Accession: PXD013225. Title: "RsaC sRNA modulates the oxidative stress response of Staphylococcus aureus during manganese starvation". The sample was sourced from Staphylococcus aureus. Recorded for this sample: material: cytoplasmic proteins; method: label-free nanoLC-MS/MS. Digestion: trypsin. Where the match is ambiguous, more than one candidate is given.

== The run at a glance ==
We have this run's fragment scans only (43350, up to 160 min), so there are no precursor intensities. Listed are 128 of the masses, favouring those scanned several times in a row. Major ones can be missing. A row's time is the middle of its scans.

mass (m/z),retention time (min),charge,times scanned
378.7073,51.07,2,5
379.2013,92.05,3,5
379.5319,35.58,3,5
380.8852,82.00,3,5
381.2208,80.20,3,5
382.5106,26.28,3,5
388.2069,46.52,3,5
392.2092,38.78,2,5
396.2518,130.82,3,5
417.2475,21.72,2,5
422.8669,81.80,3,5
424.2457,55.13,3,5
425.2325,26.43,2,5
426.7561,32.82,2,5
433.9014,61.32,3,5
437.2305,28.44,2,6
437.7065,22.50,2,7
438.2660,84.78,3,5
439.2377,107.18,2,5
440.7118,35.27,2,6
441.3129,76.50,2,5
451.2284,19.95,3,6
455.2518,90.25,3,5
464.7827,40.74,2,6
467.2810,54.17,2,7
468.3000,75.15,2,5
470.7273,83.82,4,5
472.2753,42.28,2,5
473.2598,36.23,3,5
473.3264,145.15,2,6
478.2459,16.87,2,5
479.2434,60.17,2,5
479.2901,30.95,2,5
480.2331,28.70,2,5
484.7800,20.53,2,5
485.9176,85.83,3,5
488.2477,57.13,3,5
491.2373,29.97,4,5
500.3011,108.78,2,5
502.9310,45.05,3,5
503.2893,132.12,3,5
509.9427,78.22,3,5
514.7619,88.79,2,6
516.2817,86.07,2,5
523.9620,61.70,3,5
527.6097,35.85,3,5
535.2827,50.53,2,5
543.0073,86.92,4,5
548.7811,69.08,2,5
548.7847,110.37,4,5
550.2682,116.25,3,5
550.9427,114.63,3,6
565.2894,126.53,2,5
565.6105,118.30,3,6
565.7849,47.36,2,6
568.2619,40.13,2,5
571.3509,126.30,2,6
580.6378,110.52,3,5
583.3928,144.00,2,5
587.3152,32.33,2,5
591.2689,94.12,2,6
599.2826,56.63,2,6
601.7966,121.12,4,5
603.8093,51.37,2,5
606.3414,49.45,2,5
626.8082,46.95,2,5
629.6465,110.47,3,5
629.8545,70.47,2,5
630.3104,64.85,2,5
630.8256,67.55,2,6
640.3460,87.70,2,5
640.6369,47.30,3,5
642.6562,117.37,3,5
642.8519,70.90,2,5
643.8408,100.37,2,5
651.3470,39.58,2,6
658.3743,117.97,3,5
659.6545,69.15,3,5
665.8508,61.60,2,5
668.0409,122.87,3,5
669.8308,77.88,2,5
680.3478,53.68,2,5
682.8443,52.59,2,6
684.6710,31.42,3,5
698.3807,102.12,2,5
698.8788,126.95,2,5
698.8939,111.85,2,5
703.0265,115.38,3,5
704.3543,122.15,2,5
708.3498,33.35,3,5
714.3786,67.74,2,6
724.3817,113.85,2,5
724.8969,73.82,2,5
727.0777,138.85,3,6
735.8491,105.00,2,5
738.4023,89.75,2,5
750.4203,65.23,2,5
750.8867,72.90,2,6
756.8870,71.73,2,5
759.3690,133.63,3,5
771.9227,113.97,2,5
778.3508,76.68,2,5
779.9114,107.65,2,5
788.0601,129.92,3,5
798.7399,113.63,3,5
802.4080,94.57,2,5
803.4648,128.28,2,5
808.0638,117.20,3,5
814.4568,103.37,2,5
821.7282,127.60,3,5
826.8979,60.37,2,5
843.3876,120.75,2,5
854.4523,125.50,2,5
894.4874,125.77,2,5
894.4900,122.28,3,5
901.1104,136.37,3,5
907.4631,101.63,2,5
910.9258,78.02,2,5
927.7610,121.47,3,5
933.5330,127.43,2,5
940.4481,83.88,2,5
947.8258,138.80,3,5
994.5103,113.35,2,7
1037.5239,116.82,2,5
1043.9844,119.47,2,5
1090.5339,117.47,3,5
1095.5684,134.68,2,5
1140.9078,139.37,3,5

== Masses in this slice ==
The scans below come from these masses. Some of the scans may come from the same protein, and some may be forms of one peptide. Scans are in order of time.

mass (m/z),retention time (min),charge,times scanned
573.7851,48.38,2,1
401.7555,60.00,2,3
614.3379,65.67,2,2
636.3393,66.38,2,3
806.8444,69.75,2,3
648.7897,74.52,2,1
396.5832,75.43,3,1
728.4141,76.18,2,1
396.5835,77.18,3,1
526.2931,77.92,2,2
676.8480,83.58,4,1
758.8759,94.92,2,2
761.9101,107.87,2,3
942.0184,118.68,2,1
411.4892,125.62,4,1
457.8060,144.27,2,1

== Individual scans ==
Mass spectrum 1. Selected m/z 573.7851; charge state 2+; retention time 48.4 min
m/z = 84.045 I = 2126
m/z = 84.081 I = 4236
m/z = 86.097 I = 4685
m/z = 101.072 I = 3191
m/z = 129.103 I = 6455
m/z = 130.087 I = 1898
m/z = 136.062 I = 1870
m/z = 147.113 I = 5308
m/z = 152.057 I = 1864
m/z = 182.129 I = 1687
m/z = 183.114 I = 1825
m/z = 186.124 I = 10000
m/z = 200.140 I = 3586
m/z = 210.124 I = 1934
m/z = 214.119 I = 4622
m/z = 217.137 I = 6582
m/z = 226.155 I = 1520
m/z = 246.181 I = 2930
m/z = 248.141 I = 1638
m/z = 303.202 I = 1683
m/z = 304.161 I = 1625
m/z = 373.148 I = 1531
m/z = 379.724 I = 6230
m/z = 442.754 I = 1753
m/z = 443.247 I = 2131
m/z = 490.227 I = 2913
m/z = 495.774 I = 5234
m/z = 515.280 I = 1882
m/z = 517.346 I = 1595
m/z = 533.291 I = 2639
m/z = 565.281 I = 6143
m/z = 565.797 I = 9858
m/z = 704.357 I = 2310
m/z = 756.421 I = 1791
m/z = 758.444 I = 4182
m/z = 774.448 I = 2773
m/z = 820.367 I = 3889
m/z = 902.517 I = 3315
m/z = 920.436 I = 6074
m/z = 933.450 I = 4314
Labelled peaks: 84.045 = immonium E-H2O, 84.081 = immonium K-NH3, 86.097 = immonium L/I, 101.072 = immonium Q, 129.103 = y1-H2O, 130.087 = y1-NH3, 147.113 = y1, 186.124 = a2, 214.119 = b2, 565.281 = precursor-NH3 2+, 820.367 = y7, 933.450 = y8
Top hit: NVISQEEAEK (0.90)
From: Organic hydroperoxide resistance protein-like (SAV0828, Q99VH8)

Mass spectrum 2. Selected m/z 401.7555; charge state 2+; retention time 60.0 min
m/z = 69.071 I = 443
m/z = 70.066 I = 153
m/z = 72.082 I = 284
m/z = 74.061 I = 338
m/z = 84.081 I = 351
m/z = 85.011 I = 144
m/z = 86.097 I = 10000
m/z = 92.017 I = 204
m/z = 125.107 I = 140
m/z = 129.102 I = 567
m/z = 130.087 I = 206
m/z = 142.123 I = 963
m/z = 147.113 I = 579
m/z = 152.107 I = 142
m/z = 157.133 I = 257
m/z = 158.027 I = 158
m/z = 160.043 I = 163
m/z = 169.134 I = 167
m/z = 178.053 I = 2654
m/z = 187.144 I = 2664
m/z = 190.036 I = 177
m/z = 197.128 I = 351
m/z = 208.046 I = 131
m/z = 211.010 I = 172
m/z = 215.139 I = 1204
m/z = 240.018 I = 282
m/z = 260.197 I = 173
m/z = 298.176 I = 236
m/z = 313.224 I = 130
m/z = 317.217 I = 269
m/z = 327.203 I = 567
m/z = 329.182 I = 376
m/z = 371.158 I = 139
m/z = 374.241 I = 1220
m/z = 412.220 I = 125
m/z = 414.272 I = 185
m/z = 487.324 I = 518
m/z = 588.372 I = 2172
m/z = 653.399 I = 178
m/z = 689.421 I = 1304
Labelled peaks: 74.061 = immonium T, 84.081 = immonium K-NH3, 86.097 = immonium L/I, 129.102 = y1-H2O, 130.087 = y1-NH3, 147.113 = y1, 187.144 = a2, 197.128 = b2-H2O, 215.139 = b2, 260.197 = y2, 298.176 = b3-H2O, 317.217 = y3, 329.182 = int. TIGG, 374.241 = y4, 487.324 = y5, 588.372 = y6, 689.421 = y7
Top hit: ITTIGGIK (0.99)
From: Component of the preprotein translocase (yrbF, W8UX71)

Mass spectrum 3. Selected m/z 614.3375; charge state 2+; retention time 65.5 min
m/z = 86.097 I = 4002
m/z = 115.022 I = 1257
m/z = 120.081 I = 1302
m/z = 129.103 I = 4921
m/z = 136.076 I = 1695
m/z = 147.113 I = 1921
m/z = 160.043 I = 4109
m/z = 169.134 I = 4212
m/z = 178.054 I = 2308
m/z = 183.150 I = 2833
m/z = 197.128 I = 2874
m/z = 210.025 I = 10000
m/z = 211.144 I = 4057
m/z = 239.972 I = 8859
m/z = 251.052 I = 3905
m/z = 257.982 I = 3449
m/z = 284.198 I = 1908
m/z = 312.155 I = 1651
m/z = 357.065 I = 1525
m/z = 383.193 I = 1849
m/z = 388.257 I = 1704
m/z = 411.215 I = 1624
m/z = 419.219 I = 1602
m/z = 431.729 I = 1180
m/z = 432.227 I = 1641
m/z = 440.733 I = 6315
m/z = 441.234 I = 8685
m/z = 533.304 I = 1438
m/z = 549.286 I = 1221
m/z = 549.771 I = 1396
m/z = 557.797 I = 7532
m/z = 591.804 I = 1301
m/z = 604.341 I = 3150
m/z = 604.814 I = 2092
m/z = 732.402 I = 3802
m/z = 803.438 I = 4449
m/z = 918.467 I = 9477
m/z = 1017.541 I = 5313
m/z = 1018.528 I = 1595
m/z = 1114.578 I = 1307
Labelled peaks: 86.097 = immonium L/I, 183.150 = a2, 211.144 = b2, 312.155 = int. PVD, 383.193 = int. PVDA, 533.304 = y5, 549.286 = y11-NH3 2+, 557.797 = y11 2+, 604.341 = y6, 732.402 = y7, 803.438 = y8, 918.467 = y9, 1017.541 = y10, 1114.578 = y11
Top hit: LPVDAQATSAVR (0.99)
From: Staphyloferrin A synthetase SfaB (D7S40_09430, A0A641A8P5)

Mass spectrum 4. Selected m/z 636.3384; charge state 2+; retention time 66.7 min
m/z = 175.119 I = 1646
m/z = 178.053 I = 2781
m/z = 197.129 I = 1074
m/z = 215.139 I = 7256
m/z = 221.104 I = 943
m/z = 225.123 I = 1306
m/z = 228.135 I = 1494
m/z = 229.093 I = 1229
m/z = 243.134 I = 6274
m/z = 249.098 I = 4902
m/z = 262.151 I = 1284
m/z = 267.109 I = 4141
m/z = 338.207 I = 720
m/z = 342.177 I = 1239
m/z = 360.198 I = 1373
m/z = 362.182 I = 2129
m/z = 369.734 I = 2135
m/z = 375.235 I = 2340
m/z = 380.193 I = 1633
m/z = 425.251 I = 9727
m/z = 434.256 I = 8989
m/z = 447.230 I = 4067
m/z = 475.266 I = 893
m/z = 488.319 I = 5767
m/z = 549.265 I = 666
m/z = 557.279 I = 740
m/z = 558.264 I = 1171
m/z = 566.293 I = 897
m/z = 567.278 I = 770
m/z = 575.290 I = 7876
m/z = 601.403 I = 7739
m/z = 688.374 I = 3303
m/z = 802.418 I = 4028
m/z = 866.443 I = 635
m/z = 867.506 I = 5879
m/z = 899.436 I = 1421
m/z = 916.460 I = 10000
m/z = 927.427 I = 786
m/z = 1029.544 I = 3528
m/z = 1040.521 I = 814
Labelled peaks: 175.119 = y1, 215.139 = a2, 225.123 = b2-H2O, 228.135 = int. IN, 229.093 = int. NN, 243.134 = b2, 338.207 = b3-H2O, 342.177 = int. INN, 360.198 = y3, 447.230 = y4, 557.279 = y5-H2O, 558.264 = y5-NH3, 566.293 = b5-H2O, 567.278 = b5-NH3, 575.290 = y5, 688.374 = y6, 802.418 = y7, 899.436 = y8-NH3, 916.460 = y8, 1029.544 = y9
Top hit: ELINNIQSGQR (0.99)
From: Component of the preprotein translocase (yrbF, W8UX71)

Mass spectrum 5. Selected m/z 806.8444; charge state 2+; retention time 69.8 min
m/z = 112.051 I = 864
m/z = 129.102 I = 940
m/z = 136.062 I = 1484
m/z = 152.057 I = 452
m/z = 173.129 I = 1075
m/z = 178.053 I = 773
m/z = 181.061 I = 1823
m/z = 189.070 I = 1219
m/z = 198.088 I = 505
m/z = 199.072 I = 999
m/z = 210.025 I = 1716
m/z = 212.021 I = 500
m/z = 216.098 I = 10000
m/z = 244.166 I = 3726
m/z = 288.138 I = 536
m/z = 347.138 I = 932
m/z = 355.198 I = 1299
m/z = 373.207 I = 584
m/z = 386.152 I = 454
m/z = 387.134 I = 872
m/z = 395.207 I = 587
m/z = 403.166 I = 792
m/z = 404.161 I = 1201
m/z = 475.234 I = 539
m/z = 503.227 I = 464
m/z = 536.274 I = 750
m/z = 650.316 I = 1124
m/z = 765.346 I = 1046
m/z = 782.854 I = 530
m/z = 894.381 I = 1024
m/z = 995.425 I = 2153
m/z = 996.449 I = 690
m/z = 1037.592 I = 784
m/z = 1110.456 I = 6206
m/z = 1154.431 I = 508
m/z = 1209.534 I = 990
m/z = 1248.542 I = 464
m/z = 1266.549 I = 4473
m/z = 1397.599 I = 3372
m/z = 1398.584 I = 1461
Labelled peaks: 129.102 = y1-H2O, 189.070 = int. MG, 198.088 = b2-H2O, 199.072 = b2-NH3, 216.098 = b2, 244.166 = y2, 288.138 = int. MGV, 347.138 = b3, 355.198 = y3-H2O, 373.207 = y3, 386.152 = b4-H2O, 387.134 = b4-NH3, 403.166 = int. MGVD, 404.161 = b4, 475.234 = a5, 503.227 = b5, 536.274 = y4, 650.316 = y5, 765.346 = y6, 894.381 = y7, 995.425 = y8, 1110.456 = y9, 1209.534 = y10, 1248.542 = y11-H2O, 1266.549 = y11, 1397.599 = y12
Top hit: SQMGVDTEDNYEPK (0.99)
From: DNA topoisomerase 1 (topA, Q06AK7)

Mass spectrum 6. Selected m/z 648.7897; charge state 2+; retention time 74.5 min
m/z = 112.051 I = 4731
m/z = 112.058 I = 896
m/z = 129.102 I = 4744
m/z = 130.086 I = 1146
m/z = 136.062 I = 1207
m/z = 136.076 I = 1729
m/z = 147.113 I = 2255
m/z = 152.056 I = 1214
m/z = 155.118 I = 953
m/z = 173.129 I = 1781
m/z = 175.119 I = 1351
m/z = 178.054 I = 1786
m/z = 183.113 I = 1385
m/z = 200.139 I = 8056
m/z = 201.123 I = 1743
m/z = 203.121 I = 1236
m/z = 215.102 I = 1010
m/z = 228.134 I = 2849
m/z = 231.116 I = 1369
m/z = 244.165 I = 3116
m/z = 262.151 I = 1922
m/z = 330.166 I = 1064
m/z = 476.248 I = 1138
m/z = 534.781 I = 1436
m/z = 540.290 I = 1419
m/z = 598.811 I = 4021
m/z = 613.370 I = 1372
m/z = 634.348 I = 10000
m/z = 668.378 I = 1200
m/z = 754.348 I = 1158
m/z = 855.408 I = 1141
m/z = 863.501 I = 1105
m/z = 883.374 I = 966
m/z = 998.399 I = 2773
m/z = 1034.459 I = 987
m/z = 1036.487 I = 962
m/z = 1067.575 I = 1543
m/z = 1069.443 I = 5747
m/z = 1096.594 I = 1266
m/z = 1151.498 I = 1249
Labelled peaks: 136.076 = immonium Y, 175.119 = y1, 200.139 = a2, 228.134 = b2, 262.151 = y2, 476.248 = y4, 754.348 = y6, 883.374 = y7, 998.399 = y8, 1069.443 = y9
Top hit: NIADEYDVDSR (0.99)
From: Methionine transporter MetT (metT, A0A133PW24)

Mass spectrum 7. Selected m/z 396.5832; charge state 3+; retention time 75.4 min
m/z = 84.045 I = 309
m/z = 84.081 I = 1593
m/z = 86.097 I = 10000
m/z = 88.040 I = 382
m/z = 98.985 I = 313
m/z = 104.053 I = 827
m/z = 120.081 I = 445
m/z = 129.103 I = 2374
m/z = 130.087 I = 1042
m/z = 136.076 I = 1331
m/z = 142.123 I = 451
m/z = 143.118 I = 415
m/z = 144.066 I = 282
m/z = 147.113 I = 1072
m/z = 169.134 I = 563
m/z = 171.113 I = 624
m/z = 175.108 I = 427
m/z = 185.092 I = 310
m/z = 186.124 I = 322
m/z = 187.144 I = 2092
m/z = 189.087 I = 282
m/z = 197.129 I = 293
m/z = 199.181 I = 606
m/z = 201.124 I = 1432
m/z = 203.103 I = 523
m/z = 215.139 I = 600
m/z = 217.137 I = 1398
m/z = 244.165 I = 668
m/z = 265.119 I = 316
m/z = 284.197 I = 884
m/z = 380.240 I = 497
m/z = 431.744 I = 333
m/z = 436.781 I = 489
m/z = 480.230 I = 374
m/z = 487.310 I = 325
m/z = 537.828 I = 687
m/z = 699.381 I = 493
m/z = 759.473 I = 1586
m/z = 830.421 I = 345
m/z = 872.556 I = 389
Compared with scan 2, the neutral mass is about 385.23 Da heavier. Shared peaks include that scan's b2 and y1. Shifted by that mass: scan 2's y4 to 759.473 (y8 here), y5 to 872.556 (y9 here).
Labelled peaks: 84.081 = immonium K-NH3, 86.097 = immonium L/I, 129.103 = y1-H2O, 130.087 = y1-NH3, 143.118 = int. IG-CO, 147.113 = y1, 171.113 = int. IG, 175.108 = int. TT-CO, 185.092 = int. TT-H2O, 186.124 = int. KG, 187.144 = a2, 197.129 = b2-H2O, 201.124 = int. TV, 203.103 = int. TT, 215.139 = b2, 380.240 = y8 2+, 436.781 = y9 2+, 487.310 = y10 2+, 537.828 = y11 2+, 759.473 = y8, 872.556 = y9
Top hit: ITTIGGIKGTVK (0.90)
From: Component of the preprotein translocase (yrbF, W8UX71)

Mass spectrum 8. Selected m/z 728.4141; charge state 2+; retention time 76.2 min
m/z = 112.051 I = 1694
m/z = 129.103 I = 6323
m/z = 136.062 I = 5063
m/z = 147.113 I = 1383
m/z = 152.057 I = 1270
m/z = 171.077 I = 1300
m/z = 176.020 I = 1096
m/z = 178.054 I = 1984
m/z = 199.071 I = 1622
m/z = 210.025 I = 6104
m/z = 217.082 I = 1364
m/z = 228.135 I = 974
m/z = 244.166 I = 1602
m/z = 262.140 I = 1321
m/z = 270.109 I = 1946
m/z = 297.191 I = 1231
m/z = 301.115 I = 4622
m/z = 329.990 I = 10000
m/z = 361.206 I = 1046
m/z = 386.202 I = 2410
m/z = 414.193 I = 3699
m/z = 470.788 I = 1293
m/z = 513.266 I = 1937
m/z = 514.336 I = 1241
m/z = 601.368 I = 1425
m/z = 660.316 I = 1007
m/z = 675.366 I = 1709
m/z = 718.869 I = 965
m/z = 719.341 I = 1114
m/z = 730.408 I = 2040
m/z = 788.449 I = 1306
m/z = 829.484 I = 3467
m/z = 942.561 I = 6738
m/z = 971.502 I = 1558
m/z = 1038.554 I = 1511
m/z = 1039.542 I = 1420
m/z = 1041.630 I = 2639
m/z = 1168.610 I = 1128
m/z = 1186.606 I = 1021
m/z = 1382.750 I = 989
Labelled peaks: 129.103 = y1-H2O, 147.113 = y1, 297.191 = int. PAK, 301.115 = b3, 386.202 = a4, 414.193 = b4, 513.266 = b5, 514.336 = y5, 601.368 = y6, 730.408 = y7, 829.484 = y8, 942.561 = y9, 1038.554 = b10, 1041.630 = y10
Top hit: ADNLVIVESPAKAK via the M+1 peak (0.99)
From: DNA topoisomerase 1 (topA, Q06AK7)

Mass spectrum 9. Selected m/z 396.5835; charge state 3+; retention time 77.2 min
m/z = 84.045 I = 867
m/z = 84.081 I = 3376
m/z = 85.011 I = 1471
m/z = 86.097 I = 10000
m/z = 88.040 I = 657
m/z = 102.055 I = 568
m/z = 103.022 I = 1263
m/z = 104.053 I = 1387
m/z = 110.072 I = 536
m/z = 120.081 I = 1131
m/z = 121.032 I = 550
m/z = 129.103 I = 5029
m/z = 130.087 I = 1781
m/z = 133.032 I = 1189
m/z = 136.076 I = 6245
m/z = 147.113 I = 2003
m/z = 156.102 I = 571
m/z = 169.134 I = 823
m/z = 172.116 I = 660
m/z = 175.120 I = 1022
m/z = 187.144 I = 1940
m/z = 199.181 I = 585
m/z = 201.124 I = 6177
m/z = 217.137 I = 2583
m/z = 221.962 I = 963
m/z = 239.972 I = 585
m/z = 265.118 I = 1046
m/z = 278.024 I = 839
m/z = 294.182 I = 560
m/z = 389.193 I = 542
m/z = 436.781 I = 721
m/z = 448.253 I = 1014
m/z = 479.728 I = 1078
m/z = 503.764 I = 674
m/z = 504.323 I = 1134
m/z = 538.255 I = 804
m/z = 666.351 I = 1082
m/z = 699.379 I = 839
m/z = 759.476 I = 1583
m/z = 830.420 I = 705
Same precursor as scan 7, but 2 min later. Recurring here: scan 7's y1, y8 and y9 2+.
Labelled peaks: 84.081 = immonium K-NH3, 86.097 = immonium L/I, 129.103 = y1-H2O, 130.087 = y1-NH3, 147.113 = y1, 187.144 = a2, 436.781 = y9 2+, 759.476 = y8
Top hit: ITTIGGIKGTVK (0.90)
From: Component of the preprotein translocase (yrbF, W8UX71)

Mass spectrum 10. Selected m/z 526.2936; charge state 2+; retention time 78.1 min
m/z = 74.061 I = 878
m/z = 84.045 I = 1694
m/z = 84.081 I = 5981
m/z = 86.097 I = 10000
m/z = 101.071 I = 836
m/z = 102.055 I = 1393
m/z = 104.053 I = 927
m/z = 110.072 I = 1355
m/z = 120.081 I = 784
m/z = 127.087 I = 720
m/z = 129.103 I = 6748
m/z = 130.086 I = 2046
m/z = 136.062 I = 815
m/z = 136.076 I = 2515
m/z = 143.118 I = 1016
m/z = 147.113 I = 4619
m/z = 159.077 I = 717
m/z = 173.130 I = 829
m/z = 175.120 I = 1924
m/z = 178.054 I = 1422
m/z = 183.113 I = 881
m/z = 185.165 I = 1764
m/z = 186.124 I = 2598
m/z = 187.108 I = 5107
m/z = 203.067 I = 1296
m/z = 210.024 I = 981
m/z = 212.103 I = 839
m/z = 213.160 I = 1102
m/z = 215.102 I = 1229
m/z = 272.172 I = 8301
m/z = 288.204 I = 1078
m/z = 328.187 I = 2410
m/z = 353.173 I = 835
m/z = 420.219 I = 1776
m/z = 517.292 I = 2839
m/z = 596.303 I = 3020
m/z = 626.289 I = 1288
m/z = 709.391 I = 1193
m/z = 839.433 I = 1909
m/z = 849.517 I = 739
Labelled peaks: 74.061 = immonium T, 84.045 = immonium Q-NH3, 84.081 = immonium K-NH3, 86.097 = immonium L/I, 101.071 = a1, 120.081 = immonium F, 129.103 = y1-H2O, 130.086 = y1-NH3, 147.113 = y1, 212.103 = b2-H2O, 517.292 = precursor-H2O 2+, 596.303 = y5, 709.391 = y6
Top hit: QTLISQSFK (0.90)
From: Staphyloferrin A synthetase SfaB (D7S40_09430, A0A641A8P5)

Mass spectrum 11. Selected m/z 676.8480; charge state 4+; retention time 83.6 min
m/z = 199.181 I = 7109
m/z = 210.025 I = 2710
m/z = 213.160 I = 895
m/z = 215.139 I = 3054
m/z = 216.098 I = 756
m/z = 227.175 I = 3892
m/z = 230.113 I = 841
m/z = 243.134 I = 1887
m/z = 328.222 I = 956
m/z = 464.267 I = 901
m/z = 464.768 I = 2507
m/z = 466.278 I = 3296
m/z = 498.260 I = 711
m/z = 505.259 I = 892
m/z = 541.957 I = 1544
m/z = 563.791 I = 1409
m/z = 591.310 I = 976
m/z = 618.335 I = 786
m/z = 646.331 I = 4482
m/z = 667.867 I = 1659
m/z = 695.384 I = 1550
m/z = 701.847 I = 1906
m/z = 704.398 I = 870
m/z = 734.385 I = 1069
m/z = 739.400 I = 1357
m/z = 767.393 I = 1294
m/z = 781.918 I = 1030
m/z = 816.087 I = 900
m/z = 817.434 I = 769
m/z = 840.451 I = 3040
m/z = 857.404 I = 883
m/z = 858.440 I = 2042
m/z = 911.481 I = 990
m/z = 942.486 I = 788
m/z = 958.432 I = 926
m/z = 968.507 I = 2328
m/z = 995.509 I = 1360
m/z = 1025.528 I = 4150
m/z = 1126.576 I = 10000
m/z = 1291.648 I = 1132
Labelled peaks: 215.139 = a2, 243.134 = b2, 466.278 = y4, 498.260 = y8 2+, 646.331 = y11 2+, 695.384 = y6, 701.847 = y12-H2O 2+, 767.393 = y13 2+, 858.440 = y7, 942.486 = b9, 995.509 = y8, 1025.528 = b10-H2O, 1291.648 = y11
Top hit: LEQGDKVTATQIEPAQHYTQPPPR (0.90)
From: DNA topoisomerase 1 (topA, Q06AK7)

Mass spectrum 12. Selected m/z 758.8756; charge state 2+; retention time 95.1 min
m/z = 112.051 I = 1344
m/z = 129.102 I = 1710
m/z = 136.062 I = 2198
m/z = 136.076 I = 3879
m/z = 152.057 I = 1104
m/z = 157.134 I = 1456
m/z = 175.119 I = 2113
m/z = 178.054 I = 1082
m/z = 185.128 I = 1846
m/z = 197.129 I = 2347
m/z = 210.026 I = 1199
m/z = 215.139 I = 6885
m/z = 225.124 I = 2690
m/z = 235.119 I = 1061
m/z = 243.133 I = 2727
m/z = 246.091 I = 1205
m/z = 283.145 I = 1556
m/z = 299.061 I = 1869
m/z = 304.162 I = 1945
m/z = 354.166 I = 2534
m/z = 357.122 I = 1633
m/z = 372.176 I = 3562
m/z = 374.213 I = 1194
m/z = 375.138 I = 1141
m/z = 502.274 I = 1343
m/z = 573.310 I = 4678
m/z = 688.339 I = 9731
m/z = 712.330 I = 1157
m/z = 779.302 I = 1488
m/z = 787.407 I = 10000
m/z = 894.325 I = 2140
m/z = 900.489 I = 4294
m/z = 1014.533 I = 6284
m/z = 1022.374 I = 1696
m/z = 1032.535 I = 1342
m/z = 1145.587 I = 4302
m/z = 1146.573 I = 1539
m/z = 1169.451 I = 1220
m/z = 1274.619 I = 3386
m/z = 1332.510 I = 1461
Labelled peaks: 175.119 = y1, 215.139 = a2, 225.124 = b2-H2O, 243.133 = b2, 246.091 = int. MN, 354.166 = b3-H2O, 372.176 = b3, 374.213 = y3, 502.274 = y4, 573.310 = y5, 688.339 = y6, 712.330 = b6-H2O, 787.407 = y7, 900.489 = y8, 1014.533 = y9, 1145.587 = y10, 1274.619 = y11
Top hit: EIEMNLVDAQQAR (0.99)
From: DNA topoisomerase 1 (topA, Q06AK7)

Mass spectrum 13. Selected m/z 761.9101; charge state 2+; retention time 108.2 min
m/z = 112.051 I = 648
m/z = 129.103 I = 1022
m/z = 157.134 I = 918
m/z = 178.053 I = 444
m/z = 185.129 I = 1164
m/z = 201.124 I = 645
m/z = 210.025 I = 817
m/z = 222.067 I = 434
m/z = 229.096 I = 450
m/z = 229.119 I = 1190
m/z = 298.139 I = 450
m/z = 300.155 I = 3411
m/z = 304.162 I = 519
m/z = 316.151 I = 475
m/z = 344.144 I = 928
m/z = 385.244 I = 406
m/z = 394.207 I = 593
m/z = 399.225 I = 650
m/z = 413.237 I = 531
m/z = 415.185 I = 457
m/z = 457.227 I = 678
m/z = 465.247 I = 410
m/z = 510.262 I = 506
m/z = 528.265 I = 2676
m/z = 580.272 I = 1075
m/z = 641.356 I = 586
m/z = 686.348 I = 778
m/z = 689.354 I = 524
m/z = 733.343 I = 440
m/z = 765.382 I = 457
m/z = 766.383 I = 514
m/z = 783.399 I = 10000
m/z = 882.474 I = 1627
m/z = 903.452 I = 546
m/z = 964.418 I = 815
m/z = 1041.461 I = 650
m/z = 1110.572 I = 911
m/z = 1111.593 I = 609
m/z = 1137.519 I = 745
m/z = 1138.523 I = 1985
Labelled peaks: 129.103 = y1-H2O, 157.134 = a2, 185.129 = b2, 201.124 = int. LD-CO, 229.119 = int. LD, 300.155 = b3, 344.144 = int. DID, 385.244 = a4, 394.207 = int. PPAQ, 413.237 = b4, 457.227 = int. LDID, 465.247 = int. PPAQA, 510.262 = b5-H2O, 528.265 = b5, 580.272 = int. PPAQAD, 641.356 = b6, 686.348 = y7, 765.382 = y8-H2O, 766.383 = y8-NH3, 783.399 = y8, 882.474 = y9, 1110.572 = y11
Top hit: ALDIDIVPPAQADGK (0.50) / AIDIDIVPPAQADGK (0.50)
The I/L forms fit the peaks equally well.
From: Organic hydroperoxide resistance protein-like (SAV0828, Q99VH8)

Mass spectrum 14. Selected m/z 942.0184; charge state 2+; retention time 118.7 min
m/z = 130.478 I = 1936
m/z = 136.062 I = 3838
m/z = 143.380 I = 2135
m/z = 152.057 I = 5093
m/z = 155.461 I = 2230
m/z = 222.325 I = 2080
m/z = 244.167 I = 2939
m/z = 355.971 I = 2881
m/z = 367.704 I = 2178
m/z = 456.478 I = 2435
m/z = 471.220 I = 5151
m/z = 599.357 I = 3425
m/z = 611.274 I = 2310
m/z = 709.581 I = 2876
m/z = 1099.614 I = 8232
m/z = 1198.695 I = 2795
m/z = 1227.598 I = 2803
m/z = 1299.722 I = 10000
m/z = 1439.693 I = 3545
Labelled peaks: 244.167 = y2, 471.220 = b5, 599.357 = y5, 1099.614 = y10, 1198.695 = y11, 1299.722 = y12
Top hit: AGINDITVTNTAINQLPK (0.90)
From: PTS system mannitol-specific EIICB component (mtlA, Q99SA3)

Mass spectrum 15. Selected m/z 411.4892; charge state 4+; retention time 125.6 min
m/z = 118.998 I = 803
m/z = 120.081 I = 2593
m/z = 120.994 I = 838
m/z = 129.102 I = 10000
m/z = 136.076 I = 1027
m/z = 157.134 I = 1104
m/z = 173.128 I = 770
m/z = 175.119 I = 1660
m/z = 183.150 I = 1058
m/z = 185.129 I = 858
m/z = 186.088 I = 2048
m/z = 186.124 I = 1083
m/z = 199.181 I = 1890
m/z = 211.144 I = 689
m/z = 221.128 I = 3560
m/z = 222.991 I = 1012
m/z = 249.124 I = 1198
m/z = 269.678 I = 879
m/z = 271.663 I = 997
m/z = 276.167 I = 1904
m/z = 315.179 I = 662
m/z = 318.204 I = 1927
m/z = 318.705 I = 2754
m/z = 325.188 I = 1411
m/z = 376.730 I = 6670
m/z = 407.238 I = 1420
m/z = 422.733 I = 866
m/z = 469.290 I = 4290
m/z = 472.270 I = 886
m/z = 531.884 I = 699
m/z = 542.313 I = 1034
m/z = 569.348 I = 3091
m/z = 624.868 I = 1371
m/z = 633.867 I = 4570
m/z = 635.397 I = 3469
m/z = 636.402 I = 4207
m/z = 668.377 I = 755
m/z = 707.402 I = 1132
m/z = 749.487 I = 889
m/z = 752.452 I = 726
Labelled peaks: 120.081 = immonium F, 175.119 = y1, 271.663 = y4 2+, 325.188 = int. LPN, 376.730 = y6 2+, 407.238 = precursor-NH3 4+, 469.290 = y8 2+, 542.313 = y4, 569.348 = y10 2+, 624.868 = y11-H2O 2+, 633.867 = y11 2+, 707.402 = y12 2+, 752.452 = y6
Top hit: KTFESIGKPLPNRR (0.99)
From: Dihydrofolate reductase (folA, P0A017)

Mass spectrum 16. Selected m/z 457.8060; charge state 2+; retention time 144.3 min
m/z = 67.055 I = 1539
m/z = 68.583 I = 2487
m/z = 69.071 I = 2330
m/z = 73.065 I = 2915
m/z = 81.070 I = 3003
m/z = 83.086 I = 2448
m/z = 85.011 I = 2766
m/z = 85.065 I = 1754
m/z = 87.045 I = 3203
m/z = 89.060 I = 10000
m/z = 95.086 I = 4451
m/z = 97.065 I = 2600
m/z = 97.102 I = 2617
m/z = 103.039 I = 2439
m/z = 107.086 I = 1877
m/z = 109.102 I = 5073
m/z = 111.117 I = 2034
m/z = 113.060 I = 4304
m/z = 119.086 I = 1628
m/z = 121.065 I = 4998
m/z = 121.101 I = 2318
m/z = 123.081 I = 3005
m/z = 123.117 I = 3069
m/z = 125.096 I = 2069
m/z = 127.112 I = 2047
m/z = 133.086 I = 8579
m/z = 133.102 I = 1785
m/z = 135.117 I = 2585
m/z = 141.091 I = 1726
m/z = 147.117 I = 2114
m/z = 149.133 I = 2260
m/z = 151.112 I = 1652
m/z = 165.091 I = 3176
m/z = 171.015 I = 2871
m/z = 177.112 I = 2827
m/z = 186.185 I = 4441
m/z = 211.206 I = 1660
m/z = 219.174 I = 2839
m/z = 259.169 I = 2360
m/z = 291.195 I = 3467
Labelled peaks: nothing assigned
Top hit: AIVKSIGVK (0.50) / anything else (0.50)
From: DNA topoisomerase 1 (topA, Q06AK7), if the peptide is right

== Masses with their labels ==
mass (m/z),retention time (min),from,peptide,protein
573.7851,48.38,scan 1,NVISQEEAEK,SAV0828
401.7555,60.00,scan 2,ITTIGGIK,yrbF
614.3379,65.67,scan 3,LPVDAQATSAVR,Staphyloferrin A synthetase SfaB (A0A641A8P5)
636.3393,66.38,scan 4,ELINNIQSGQR,yrbF
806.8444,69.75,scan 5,SQMGVDTEDNYEPK,topA
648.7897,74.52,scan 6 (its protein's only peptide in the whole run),NIADEYDVDSR,metT (rests on one peptide)
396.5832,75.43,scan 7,ITTIGGIKGTVK,yrbF
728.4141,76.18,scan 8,ADNLVIVESPAKAK via the M+1 peak,topA
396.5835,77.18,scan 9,ITTIGGIKGTVK,yrbF
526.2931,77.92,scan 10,QTLISQSFK,Staphyloferrin A synthetase SfaB (A0A641A8P5)
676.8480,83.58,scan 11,LEQGDKVTATQIEPAQHYTQPPPR,topA
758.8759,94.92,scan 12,EIEMNLVDAQQAR,topA
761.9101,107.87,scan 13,ALDIDIVPPAQADGK (I or L uncertain),SAV0828
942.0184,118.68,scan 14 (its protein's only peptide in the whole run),AGINDITVTNTAINQLPK,mtlA (rests on one peptide)
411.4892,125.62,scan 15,KTFESIGKPLPNRR,folA
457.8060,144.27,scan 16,AIVKSIGVK (uncertain),"topA, if the peptide is right"

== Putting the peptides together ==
- Scans 1 and 13: 2 peptides of Organic hydroperoxide resistance protein-like (SAV0828, Q99VH8). These scans cover residues 25-39 and 102-111 of its 140 residues.
- Scans 2, 4, 7 and 9: 3 peptides of Component of the preprotein translocase (yrbF, W8UX71). These scans cover residues 33-55 of its 86 residues.
- Scans 3 and 10: 2 peptides of Staphyloferrin A synthetase SfaB (D7S40_09430, A0A641A8P5). These scans cover residues 123-131 and 302-313 of its 585 residues.
- Scans 5, 8, 11 and 12: 4 peptides of DNA topoisomerase 1 (topA, Q06AK7). These scans cover residues 2-15, 40-53, 127-139 and 434-457 of its 689 residues. Scan 16 may belong here too.